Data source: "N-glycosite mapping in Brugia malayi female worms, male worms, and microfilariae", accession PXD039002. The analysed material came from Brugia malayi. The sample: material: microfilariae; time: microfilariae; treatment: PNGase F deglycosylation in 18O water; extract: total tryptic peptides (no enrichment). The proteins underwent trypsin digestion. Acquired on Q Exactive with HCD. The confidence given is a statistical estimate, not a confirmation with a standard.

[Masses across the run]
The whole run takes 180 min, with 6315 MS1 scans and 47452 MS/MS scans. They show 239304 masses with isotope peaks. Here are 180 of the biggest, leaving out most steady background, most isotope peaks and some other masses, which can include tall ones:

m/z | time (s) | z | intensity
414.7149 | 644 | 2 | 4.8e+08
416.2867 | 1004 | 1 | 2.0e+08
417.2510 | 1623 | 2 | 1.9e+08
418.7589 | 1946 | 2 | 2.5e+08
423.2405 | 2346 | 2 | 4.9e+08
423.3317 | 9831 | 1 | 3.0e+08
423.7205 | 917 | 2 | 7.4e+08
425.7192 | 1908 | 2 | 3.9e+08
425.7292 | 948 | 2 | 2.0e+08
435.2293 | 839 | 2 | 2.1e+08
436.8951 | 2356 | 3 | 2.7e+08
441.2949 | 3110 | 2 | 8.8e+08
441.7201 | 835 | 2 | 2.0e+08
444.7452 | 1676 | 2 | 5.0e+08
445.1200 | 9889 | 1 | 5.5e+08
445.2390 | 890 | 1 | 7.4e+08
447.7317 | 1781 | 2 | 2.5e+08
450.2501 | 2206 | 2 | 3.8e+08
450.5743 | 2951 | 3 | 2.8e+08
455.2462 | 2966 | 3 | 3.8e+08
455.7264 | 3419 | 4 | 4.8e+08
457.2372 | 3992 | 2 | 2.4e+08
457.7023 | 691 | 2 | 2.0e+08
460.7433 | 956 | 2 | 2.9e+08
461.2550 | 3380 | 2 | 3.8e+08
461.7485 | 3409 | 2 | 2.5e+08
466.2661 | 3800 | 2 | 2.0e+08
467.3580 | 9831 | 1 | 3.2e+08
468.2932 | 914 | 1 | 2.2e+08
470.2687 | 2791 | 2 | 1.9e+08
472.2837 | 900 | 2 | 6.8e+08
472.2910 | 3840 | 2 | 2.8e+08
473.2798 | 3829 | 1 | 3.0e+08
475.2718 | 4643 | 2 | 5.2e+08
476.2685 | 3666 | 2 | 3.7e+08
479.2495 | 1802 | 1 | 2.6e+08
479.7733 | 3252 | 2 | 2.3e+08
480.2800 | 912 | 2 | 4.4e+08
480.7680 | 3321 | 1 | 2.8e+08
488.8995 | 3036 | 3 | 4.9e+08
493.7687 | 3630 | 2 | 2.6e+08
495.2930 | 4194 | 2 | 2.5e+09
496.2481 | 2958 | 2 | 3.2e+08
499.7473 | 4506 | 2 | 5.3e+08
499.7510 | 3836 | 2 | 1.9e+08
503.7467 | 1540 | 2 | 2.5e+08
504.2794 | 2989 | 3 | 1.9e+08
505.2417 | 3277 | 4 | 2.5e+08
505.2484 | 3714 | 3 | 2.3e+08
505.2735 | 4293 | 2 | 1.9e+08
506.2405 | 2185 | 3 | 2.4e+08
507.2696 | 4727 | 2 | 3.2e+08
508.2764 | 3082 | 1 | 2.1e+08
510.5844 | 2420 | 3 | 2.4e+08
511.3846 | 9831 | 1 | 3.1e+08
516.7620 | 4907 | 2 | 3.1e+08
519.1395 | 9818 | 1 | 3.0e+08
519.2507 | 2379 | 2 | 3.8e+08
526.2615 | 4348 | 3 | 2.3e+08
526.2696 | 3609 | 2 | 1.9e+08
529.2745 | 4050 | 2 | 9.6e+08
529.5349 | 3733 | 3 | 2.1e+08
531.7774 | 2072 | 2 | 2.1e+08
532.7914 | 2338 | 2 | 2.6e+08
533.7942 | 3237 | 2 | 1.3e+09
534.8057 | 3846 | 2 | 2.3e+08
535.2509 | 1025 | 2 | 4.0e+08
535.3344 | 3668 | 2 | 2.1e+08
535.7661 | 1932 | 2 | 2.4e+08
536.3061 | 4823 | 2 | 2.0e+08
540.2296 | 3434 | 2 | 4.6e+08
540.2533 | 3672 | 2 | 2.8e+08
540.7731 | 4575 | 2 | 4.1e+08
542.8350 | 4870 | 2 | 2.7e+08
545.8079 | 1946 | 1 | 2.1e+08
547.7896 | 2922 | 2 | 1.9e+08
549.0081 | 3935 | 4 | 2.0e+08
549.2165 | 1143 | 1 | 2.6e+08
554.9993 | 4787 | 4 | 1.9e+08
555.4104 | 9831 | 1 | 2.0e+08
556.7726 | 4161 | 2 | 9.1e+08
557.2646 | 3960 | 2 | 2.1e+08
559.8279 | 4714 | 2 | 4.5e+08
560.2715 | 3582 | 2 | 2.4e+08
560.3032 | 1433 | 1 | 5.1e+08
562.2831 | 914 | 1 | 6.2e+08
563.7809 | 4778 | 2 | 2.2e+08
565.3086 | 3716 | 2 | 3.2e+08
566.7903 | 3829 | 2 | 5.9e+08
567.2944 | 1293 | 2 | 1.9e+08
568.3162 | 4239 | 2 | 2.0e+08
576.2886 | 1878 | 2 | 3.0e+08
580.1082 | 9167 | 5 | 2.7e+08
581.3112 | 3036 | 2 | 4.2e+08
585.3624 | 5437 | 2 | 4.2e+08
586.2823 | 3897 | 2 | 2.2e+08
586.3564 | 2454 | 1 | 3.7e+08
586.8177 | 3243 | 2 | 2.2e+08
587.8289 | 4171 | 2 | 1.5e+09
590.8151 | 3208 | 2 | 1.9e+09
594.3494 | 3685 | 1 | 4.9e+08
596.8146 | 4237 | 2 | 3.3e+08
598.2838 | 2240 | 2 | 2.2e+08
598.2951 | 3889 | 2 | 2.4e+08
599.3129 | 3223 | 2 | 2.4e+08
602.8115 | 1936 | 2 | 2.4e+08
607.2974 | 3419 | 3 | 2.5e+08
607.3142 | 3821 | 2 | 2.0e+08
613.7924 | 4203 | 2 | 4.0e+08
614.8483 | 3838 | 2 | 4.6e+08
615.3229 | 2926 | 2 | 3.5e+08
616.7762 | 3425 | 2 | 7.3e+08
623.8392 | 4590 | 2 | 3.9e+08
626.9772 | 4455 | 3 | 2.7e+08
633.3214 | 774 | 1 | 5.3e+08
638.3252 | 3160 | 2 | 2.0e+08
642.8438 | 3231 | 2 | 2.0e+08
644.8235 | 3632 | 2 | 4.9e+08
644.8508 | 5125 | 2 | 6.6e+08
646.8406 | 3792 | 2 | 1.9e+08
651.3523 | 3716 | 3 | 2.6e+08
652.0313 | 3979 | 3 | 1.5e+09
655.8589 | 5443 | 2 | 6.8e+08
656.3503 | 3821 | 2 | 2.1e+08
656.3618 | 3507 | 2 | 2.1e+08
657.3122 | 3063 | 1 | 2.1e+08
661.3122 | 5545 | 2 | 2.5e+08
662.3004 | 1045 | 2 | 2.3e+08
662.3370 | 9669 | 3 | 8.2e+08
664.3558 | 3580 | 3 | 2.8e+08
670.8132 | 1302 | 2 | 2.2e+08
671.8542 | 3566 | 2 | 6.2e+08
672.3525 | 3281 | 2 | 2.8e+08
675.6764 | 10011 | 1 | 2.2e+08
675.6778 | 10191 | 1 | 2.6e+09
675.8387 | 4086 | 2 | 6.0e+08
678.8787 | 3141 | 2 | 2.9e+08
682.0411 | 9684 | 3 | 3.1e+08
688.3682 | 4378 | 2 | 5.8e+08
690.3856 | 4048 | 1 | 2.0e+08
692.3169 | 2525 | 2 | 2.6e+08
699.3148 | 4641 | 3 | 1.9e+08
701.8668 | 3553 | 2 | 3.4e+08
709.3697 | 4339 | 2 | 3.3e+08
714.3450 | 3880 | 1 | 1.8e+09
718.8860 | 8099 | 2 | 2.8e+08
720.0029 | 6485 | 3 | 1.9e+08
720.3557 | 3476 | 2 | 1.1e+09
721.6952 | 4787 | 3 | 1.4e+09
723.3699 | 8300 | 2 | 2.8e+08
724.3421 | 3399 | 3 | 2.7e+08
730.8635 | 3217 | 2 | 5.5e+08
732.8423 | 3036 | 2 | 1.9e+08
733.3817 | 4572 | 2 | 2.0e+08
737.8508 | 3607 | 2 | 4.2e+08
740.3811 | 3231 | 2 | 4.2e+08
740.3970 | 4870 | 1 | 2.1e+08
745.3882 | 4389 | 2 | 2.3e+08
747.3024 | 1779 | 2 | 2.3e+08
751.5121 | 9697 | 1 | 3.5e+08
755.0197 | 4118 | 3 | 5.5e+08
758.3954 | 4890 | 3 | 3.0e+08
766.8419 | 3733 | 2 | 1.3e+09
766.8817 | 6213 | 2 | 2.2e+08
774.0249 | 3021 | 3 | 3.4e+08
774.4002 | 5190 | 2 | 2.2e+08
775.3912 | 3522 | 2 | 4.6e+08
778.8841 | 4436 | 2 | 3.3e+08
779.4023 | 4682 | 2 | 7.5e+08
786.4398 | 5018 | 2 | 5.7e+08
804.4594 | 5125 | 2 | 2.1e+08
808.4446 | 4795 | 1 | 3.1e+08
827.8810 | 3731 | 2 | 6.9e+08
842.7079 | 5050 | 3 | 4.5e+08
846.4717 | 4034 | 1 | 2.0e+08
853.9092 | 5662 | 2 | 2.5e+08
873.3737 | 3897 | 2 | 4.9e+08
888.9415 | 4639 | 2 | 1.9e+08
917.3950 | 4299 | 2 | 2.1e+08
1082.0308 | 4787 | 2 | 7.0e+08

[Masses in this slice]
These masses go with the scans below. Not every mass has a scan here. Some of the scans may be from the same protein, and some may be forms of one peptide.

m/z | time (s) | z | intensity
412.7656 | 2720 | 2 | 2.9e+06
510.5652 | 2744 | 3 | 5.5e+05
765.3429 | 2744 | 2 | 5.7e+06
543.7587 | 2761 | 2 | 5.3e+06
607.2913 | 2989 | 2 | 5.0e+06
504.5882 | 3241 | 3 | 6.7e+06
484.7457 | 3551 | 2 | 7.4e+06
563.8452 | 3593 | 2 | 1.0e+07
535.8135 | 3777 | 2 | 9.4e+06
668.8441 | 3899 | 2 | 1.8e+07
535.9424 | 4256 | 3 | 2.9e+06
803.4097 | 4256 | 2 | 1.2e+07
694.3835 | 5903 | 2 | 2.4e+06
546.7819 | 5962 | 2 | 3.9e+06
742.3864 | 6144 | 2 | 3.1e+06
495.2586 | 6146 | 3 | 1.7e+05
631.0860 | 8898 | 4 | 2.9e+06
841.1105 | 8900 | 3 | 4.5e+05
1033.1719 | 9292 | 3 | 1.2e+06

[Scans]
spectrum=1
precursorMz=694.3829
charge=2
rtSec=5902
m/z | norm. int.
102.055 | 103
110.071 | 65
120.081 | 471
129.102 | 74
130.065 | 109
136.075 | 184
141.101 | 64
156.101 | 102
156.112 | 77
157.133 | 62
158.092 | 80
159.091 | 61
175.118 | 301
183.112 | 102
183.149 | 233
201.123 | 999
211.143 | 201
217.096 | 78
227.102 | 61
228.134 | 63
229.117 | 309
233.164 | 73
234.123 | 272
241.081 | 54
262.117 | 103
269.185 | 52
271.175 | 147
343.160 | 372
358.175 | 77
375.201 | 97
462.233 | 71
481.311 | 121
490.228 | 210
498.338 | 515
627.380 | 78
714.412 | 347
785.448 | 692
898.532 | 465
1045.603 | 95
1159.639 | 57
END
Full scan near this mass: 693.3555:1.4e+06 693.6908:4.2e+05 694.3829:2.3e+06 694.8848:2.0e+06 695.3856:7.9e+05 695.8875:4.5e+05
Best hit: DINFLASEPIIR (0.99)
Protein: Pescadillo homolog (Bm13949, A8QHQ0)
Peaks accounted for:
  102.055 immonium E
  120.081 immonium F
  158.092 y(1)-NH3
  175.118 y(1)
  183.149 internal PI-CO
  201.123 a(2)
  211.143 internal PI
  227.102 internal EP
  228.134 internal IN
  229.117 b(2)
  234.123 internal NF-CO
  262.117 internal NF
  271.175 y(2)-NH3
  343.160 b(3)
  375.201 internal INF
  462.233 a(4)
  481.311 y(4)-NH3
  490.228 b(4)
  498.338 y(4)
  627.380 y(5)
  714.412 y(6)
  785.448 y(7)
  898.532 y(8)
  1045.603 y(9)
  1159.639 y(10)

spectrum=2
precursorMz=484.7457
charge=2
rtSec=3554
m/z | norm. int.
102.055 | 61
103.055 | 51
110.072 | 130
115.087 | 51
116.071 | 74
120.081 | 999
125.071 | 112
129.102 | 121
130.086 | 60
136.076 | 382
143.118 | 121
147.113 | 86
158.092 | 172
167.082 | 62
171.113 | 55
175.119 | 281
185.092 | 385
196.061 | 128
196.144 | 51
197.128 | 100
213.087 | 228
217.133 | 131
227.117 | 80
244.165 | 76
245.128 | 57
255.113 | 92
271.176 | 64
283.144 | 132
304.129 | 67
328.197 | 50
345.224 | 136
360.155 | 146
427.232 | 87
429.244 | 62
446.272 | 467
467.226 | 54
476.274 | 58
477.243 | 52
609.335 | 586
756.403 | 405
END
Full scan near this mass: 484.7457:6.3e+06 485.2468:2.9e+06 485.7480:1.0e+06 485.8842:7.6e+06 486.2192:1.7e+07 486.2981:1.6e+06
Best hit: DPFYTGLR (0.99)
Protein: Malic enzyme (Bma-men-1.1, A0A4E9FFV8)
Peaks accounted for:
  120.081 immonium F
  136.076 immonium Y
  143.118 internal GL-CO
  158.092 y(1)-NH3
  171.113 internal GL
  175.119 y(1)
  185.092 a(2)
  213.087 b(2)
  217.133 internal PF-CO
  245.128 internal PF
  271.176 y(2)-NH3
  328.197 y(3)-NH3
  345.224 y(3)
  360.155 b(3)
  427.232 y(7)(2+)
  429.244 y(4)-NH3
  446.272 y(4)
  609.335 y(5)
  756.403 y(6)

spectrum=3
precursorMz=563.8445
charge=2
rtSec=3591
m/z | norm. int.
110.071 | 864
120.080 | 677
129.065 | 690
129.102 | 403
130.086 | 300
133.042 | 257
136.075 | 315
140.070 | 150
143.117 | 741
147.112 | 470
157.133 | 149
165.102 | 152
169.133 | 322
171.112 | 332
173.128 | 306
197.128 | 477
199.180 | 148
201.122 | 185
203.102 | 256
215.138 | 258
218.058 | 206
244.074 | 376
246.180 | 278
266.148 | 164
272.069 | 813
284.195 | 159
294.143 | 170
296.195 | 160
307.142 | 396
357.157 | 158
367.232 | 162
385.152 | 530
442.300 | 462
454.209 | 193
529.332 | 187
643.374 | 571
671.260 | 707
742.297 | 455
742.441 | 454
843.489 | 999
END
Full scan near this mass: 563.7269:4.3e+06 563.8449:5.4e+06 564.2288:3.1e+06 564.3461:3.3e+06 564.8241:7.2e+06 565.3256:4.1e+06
Best hit: GLITVNSPVVK (0.99)
Protein: Malic enzyme (Bma-men-1.1, A0A4E9FFV8)
Peaks accounted for:
  129.102 y(1)-H2O
  130.086 y(1)-NH3
  143.117 a(2)
  147.112 y(1)
  171.112 b(2)
  246.180 y(2)
  284.195 b(3)
  296.195 internal PVV
  367.232 b(4)-H2O
  442.300 y(4)
  529.332 y(5)
  643.374 y(6)
  742.441 y(7)
  843.489 y(8)

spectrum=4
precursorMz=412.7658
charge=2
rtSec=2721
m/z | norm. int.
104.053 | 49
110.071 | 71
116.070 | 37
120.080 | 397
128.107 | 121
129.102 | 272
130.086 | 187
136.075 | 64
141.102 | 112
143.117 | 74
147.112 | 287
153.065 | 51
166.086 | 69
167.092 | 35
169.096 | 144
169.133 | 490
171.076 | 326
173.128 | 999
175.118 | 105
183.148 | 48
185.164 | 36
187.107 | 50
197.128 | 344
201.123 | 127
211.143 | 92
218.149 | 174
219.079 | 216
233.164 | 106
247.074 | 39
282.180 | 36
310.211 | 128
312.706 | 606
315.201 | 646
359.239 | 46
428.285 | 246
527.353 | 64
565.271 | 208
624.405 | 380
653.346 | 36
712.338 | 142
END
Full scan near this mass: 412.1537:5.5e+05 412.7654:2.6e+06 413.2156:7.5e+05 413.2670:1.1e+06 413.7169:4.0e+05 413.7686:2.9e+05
Best hit: SIPVLPAK (0.99)
Protein: Malic enzyme (Bma-men-1.1, A0A4E9FFV8)
Peaks accounted for:
  129.102 y(1)-H2O
  130.086 y(1)-NH3
  141.102 internal PA-CO
  147.112 y(1)
  169.096 internal PA
  169.133 internal PV-CO
  173.128 a(2)
  183.148 internal IP-CO
  197.128 internal PV
  201.123 b(2)
  211.143 internal IP
  218.149 y(2)
  282.180 internal LPA
  310.211 internal IPV
  312.706 y(6)(2+)
  315.201 y(3)
  428.285 y(4)
  527.353 y(5)
  624.405 y(6)

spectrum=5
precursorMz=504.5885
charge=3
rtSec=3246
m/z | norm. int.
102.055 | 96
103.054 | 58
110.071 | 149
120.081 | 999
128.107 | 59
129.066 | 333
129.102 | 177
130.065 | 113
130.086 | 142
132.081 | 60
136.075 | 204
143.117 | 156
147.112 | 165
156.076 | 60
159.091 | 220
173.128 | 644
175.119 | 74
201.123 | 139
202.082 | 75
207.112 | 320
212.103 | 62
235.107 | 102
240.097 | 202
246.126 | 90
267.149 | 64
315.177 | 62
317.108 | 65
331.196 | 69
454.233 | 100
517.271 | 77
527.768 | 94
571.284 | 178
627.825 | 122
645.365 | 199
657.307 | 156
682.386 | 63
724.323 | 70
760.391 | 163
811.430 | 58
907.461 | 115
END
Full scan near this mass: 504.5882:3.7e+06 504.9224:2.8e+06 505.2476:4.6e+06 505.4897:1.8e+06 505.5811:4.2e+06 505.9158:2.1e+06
Best hit: EQLSFFDGTRPSK (0.99)
Protein: BMA-TAG-131 (Bma-tag-131, A0A0H5S9P0)
Peaks accounted for:
  102.055 a(1)
  120.081 immonium F
  129.102 y(1)-H2O
  130.086 y(1)-NH3
  147.112 y(1)
  173.128 internal LS-CO
  201.123 internal LS
  207.112 internal SF-CO
  235.107 internal SF
  240.097 b(2)-H2O
  315.177 internal GTR
  331.196 y(3)
  454.233 y(8)(2+)
  527.768 y(9)(2+)
  571.284 y(10)(2+)
  627.825 y(11)(2+)
  645.365 y(6)
  760.391 y(7)
  907.461 y(8)

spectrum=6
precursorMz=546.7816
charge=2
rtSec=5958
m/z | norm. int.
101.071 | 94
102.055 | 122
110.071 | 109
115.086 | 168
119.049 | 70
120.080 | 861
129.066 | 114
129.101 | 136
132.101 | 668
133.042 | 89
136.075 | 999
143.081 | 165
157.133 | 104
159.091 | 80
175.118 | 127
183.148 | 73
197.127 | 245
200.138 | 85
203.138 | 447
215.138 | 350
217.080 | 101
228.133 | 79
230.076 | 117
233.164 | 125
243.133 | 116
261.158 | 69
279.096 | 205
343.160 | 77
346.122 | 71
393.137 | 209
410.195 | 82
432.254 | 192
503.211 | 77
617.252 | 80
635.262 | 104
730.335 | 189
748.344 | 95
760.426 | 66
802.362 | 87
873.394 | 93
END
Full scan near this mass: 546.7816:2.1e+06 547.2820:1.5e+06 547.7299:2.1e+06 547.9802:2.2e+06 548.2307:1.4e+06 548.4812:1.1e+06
Best hit: EIYDNLAAAL (0.99)
Protein: HMG box domain-containing protein (Bm8751, A0A4E9FLX4)
Peaks accounted for:
  102.055 a(1)
  115.086 internal AA-CO
  132.101 y(1)
  136.075 immonium Y
  143.081 internal AA
  200.138 internal NL-CO
  203.138 y(2)
  215.138 a(2)
  228.133 internal NL
  230.076 internal DN
  243.133 b(2)
  279.096 internal YD
  343.160 internal DNL
  393.137 internal YDN
  503.211 b(4)-H2O
  617.252 b(5)-H2O
  635.262 b(5)
  730.335 b(6)-H2O
  748.344 b(6)
  802.362 b(7)-NH3
  873.394 b(8)-NH3

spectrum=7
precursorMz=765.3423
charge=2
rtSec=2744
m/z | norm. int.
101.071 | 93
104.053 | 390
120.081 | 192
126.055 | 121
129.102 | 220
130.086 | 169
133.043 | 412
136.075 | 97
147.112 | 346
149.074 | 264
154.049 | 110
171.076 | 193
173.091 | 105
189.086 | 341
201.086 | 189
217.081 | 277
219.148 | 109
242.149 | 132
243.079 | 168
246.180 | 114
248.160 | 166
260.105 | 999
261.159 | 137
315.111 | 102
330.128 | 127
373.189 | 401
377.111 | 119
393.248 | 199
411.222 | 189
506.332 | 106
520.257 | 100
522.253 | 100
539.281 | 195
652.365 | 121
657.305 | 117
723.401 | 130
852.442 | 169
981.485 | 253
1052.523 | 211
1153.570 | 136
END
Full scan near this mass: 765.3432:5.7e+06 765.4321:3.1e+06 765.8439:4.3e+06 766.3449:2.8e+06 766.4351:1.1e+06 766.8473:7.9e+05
Best hit: SEC(cam)TAEEAIQYTK (0.99)
Protein: Malic enzyme (Bma-men-1.1, A0A4E9FFV8)
Peaks accounted for:
  101.071 immonium Q
  129.102 y(1)-H2O
  130.086 y(1)-NH3
  133.043 immonium C(cam)
  136.075 immonium Y
  147.112 y(1)
  189.086 a(2)
  217.081 b(2)
  248.160 y(2)
  330.128 internal AEE
  377.111 b(3)
  411.222 y(3)
  522.253 y(4)-NH3
  539.281 y(4)
  652.365 y(5)
  657.305 y(11)(2+)
  723.401 y(6)
  852.442 y(7)
  981.485 y(8)
  1052.523 y(9)
  1153.570 y(10)

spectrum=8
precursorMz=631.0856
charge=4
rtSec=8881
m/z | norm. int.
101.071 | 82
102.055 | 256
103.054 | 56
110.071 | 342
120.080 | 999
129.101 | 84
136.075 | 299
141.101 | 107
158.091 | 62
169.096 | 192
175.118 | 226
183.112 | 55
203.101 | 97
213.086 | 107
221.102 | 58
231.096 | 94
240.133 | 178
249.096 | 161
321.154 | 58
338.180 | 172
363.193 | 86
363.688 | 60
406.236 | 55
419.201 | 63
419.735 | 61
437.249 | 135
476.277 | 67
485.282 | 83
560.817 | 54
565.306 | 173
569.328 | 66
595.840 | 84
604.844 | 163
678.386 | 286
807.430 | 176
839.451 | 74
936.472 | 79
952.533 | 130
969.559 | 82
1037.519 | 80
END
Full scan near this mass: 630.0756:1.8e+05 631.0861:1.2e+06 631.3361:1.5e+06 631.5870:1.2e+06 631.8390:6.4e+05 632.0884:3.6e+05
Best hit: QHLGIHGLLPAAFETEELQVYR (0.99)
Protein: Malic enzyme (Bma-men-1.1, A0A4E9FFV8)
Peaks accounted for:
  101.071 a(1)
  102.055 immonium E
  110.071 immonium H
  120.080 immonium F
  136.075 immonium Y
  141.101 internal PA-CO
  158.091 y(1)-NH3
  169.096 internal PA
  175.118 y(1)
  203.101 internal ET-CO
  213.086 internal ET-H2O
  231.096 internal ET
  240.133 internal PAA
  249.096 b(2)-NH3
  321.154 y(2)-NH3
  338.180 y(2)
  363.193 b(7)-H2O(2+)
  363.688 b(7)-NH3(2+)
  419.201 b(4)-NH3
  419.735 b(8)-H2O(2+)
  437.249 y(3)
  476.277 b(9)-H2O(2+)
  485.282 b(9)(2+)
  560.817 b(11)-NH3(2+)
  565.306 y(4)
  569.328 b(11)(2+)
  595.840 b(12)-H2O(2+)
  604.844 b(12)(2+)
  678.386 y(5)
  807.430 y(6)
  839.451 b(8)-NH3
  936.472 y(7)
  952.533 b(9)-NH3
  969.559 b(9)
  1037.519 y(8)

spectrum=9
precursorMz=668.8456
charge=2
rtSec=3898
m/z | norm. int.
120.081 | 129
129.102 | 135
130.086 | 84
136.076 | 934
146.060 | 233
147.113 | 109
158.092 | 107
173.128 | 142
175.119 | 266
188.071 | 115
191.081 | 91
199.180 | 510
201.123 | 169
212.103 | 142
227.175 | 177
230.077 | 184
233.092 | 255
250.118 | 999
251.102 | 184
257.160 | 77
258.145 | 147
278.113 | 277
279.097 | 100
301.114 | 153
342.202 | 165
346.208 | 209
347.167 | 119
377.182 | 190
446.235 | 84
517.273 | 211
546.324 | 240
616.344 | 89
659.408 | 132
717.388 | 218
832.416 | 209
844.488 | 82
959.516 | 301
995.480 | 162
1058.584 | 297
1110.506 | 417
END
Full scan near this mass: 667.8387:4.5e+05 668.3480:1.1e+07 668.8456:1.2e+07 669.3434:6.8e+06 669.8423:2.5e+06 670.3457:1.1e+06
Best hit: NYVDNAISIAQK as its M+1 isotope (0.90)
Protein: HMG box domain-containing protein (Bm8751, A0A4E9FLX4)
Peaks accounted for:
  129.102 y(1)-H2O
  130.086 y(1)-NH3
  136.076 immonium Y
  147.113 y(1)
  173.128 internal IS-CO
  201.123 internal IS
  230.077 internal DN
  250.118 a(2)
  257.160 y(2)-H2O
  258.145 y(2)-NH3
  278.113 b(2)
  301.114 internal DNA
  346.208 y(3)
  377.182 b(3)
  546.324 y(5)
  659.408 y(6)
  844.488 y(8)
  959.516 y(9)
  1058.584 y(10)

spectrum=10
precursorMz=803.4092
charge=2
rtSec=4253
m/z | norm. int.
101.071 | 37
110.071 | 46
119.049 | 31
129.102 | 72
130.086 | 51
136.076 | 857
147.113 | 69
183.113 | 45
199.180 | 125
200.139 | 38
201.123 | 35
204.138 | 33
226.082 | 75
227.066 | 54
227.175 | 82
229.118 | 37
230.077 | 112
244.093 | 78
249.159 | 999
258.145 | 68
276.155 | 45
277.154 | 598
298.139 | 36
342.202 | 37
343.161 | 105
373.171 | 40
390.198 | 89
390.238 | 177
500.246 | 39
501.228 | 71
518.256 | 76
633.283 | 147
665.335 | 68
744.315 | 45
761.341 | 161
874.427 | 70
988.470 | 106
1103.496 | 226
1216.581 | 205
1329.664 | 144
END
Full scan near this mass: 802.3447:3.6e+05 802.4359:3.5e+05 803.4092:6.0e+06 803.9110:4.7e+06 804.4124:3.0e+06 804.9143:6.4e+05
Best hit: YIILDNLQDQNEK (0.99)
Protein: Malic enzyme (Bma-men-1.1, A0A4E9FFV8)
Peaks accounted for:
  101.071 immonium Q
  129.102 y(1)-H2O
  130.086 y(1)-NH3
  136.076 immonium Y
  147.113 y(1)
  199.180 internal II-CO
  201.123 internal LD-CO
  227.175 internal II
  229.118 internal LD
  230.077 internal DN
  244.093 internal QD
  249.159 a(2)
  258.145 y(2)-H2O
  276.155 y(2)
  277.154 b(2)
  342.202 internal ILD
  343.161 internal LDN
  373.171 y(3)-NH3
  390.198 y(3)
  390.238 b(3)
  500.246 y(4)-H2O
  501.228 y(4)-NH3
  518.256 y(4)
  633.283 y(5)
  665.335 y(11)(2+)
  744.315 y(6)-NH3
  761.341 y(6)
  874.427 y(7)
  988.470 y(8)
  1103.496 y(9)
  1216.581 y(10)
  1329.664 y(11)

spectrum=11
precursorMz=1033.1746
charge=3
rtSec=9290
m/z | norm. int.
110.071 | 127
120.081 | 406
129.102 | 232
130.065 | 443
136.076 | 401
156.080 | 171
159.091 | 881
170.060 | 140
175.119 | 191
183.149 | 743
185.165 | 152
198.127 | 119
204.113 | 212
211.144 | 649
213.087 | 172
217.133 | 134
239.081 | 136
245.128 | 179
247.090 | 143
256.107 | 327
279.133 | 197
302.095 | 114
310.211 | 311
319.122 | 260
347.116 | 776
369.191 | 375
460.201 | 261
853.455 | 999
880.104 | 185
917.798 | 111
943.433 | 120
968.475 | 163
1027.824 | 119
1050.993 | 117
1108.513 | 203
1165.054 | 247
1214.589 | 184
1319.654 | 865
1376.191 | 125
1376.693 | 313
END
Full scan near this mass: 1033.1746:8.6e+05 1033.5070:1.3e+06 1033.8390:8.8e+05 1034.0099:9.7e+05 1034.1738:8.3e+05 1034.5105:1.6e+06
Best hit: WC(cam)LPIVLDC(cam)GTDSEELLKDPFYTGLR (0.90)
Protein: Malic enzyme (Bma-men-1.1, A0A4E9FFV8)
Peaks accounted for:
  120.081 immonium F
  136.076 immonium Y
  159.091 immonium W
  175.119 y(1)
  183.149 internal LP-CO
  211.144 internal LP
  213.087 internal DP
  217.133 internal PF-CO
  245.128 internal PF
  310.211 internal PIV
  319.122 a(2)
  347.116 b(2)
  460.201 b(3)
  853.455 y(7)
  880.104 y(23)(3+)
  917.798 y(24)(3+)
  968.475 y(8)
  1050.993 y(18)(2+)
  1108.513 y(19)(2+)
  1165.054 y(20)(2+)
  1319.654 y(23)(2+)
  1376.191 y(24)(2+)
  1376.693 y(24)(2+) iso1

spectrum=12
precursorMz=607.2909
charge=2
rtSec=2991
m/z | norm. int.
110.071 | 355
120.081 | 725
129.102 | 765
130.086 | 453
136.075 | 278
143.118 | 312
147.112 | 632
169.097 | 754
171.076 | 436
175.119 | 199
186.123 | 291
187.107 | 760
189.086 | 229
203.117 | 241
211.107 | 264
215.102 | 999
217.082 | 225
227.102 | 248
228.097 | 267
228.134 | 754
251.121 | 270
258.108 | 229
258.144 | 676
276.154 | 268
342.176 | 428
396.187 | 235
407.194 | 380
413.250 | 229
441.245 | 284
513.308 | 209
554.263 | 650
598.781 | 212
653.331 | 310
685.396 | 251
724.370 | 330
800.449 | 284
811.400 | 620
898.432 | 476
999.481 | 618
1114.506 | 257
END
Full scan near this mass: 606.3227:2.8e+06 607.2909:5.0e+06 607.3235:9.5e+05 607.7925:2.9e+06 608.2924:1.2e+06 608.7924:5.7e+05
Best hit: VDTSSAVFMEK (0.99)
Protein: BMA-TAG-131 (Bma-tag-131, A0A0H5S9P0)
Peaks accounted for:
  120.081 immonium F
  129.102 y(1)-H2O
  130.086 y(1)-NH3
  147.112 y(1)
  171.076 internal TS-H2O
  187.107 a(2)
  189.086 internal TS
  215.102 b(2)
  217.082 internal DT
  258.144 y(2)-H2O
  276.154 y(2)
  407.194 y(3)
  554.263 y(4)
  598.781 prec-NH3(2+)
  653.331 y(5)
  724.370 y(6)
  811.400 y(7)
  898.432 y(8)
  999.481 y(9)
  1114.506 y(10)

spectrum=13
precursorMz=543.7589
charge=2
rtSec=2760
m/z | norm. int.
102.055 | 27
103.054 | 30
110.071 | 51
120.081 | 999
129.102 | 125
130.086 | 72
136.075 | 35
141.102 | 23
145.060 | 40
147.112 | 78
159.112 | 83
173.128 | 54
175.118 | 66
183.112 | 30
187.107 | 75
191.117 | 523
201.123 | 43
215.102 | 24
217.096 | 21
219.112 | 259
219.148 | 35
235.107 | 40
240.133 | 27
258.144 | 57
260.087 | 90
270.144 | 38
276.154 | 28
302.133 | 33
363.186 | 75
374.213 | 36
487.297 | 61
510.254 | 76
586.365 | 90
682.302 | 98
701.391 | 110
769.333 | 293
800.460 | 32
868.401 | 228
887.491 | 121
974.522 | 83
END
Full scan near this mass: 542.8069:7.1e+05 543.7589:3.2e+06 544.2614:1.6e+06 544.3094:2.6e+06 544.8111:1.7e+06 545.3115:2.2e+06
Best hit: AFVSGDFSEK (0.99)
Protein: BMA-TAG-131 (Bma-tag-131, A0A0H5S9P0)
Peaks accounted for:
  102.055 immonium E
  120.081 immonium F
  129.102 y(1)-H2O
  130.086 y(1)-NH3
  145.060 internal SG
  147.112 y(1)
  159.112 internal VS-CO
  187.107 internal VS
  191.117 a(2)
  217.096 internal FS-H2O
  219.112 b(2)
  235.107 internal FS
  258.144 y(2)-H2O
  260.087 internal SGD
  276.154 y(2)
  363.186 y(3)
  510.254 y(4)
  682.302 y(6)
  769.333 y(7)
  868.401 y(8)
Probable co-eluting peptide: ISSVDVIAQR (2+, m/z 544.31): y(1) 175.118, b(2) 201.123, y(3) 374.213, y(4) 487.297, y(5) 586.365, y(6) 701.391, y(7) 800.460, y(8) 887.491, y(9) 974.522

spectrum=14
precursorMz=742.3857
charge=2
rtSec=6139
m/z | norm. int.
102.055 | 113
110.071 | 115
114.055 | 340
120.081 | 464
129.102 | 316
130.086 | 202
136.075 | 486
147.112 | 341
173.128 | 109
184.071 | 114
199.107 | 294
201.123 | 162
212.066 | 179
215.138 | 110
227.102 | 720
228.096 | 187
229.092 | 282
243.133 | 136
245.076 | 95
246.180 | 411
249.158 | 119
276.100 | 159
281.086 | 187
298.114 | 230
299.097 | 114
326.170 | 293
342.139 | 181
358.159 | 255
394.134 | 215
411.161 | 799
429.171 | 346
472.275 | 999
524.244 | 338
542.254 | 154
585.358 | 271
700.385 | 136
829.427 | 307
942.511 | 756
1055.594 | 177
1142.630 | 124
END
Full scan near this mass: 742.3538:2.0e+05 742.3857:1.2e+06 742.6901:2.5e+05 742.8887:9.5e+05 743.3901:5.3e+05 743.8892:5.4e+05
Best hit: (ac)-ANNSILEDLPEVK (0.99)
Protein: Malic enzyme (Bma-men-1.1, A0A4E9FFV8)
Peaks accounted for:
  102.055 immonium E
  114.055 b(1)
  129.102 y(1)-H2O
  130.086 y(1)-NH3
  147.112 y(1)
  173.128 internal SI-CO
  199.107 internal PE-CO
  201.123 internal SI
  215.138 internal LE-CO
  227.102 internal PE
  228.096 b(2)
  229.092 internal NN
  243.133 internal LE
  245.076 internal ED
  246.180 y(2)
  326.170 internal DLP
  342.139 b(3)
  358.159 internal LED
  411.161 b(4)-H2O
  429.171 b(4)
  472.275 y(4)
  524.244 b(5)-H2O
  542.254 b(5)
  585.358 y(5)
  700.385 y(6)
  829.427 y(7)
  942.511 y(8)
  1055.594 y(9)
  1142.630 y(10)

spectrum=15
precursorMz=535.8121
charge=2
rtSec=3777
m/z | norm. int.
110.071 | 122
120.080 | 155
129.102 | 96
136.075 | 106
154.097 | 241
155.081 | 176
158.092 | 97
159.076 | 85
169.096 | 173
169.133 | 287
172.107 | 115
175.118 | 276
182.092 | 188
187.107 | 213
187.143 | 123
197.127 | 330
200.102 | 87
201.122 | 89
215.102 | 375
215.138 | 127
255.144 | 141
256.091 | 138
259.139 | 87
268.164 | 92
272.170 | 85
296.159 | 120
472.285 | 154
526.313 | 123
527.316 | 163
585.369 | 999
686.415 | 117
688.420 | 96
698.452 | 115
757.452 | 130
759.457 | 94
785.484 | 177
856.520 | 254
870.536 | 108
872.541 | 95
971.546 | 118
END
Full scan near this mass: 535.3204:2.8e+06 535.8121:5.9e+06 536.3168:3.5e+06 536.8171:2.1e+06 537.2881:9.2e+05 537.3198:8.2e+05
Best hit: VDASLPVLTR (0.99)
Protein: BMA-TAG-131 (Bma-tag-131, A0A0H5S9P0)
Peaks accounted for:
  158.092 y(1)-NH3
  175.118 y(1)
  187.107 a(2)
  215.102 b(2)
  259.139 y(2)-NH3
  585.369 y(5)
  698.452 y(6)
  785.484 y(7)
  856.520 y(8)
  971.546 y(9)

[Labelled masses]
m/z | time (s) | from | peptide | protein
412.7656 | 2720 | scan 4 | SIPVLPAK | Bma-men-1.1
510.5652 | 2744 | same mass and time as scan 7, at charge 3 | SEC(cam)TAEEAIQYTK | Bma-men-1.1
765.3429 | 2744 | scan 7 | SEC(cam)TAEEAIQYTK | Bma-men-1.1
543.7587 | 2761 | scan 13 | AFVSGDFSEK | Bma-tag-131
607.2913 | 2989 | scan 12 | VDTSSAVFMEK | Bma-tag-131
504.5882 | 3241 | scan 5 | EQLSFFDGTRPSK | Bma-tag-131
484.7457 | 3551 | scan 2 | DPFYTGLR | Bma-men-1.1
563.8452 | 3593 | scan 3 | GLITVNSPVVK | Bma-men-1.1
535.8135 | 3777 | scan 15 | VDASLPVLTR | Bma-tag-131
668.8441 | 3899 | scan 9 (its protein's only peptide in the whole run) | NYVDNAISIAQK as its M+1 isotope | HMG box domain-containing protein (A0A4E9FLX4) (rests on one peptide)
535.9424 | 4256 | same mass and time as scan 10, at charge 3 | YIILDNLQDQNEK | Bma-men-1.1
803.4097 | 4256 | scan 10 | YIILDNLQDQNEK | Bma-men-1.1
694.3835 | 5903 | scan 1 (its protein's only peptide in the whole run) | DINFLASEPIIR | Bm13949 (rests on one peptide)
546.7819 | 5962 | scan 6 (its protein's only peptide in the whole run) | EIYDNLAAAL | HMG box domain-containing protein (A0A4E9FLX4) (rests on one peptide)
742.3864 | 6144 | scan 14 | (ac)-ANNSILEDLPEVK | Bma-men-1.1
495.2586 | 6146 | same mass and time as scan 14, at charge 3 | (ac)-ANNSILEDLPEVK | Bma-men-1.1
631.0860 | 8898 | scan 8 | QHLGIHGLLPAAFETEELQVYR | Bma-men-1.1
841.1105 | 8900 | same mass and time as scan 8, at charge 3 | QHLGIHGLLPAAFETEELQVYR | Bma-men-1.1
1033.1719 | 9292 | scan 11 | WC(cam)LPIVLDC(cam)GTDSEELLKDPFYTGLR | Bma-men-1.1

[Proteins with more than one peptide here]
- Scans 2, 3, 4, 7, 8, 10, 11 and 14: 8 peptides of Malic enzyme (Bma-men-1.1, A0A4E9FFV8). These scans cover residues 2-14, 49-70, 85-97, 202-227, 353-363, 428-440 and 581-588 of its 592 residues.
- Scans 5, 12, 13 and 15: 4 peptides of BMA-TAG-131 (Bma-tag-131, A0A0H5S9P0). These scans cover residues 127-160 and 197-206 of its 372 residues.
- Scans 6 and 9: 2 peptides of HMG box domain-containing protein (Bm8751, A0A4E9FLX4). These scans cover residues 229-240 and 303-312 of its 312 residues.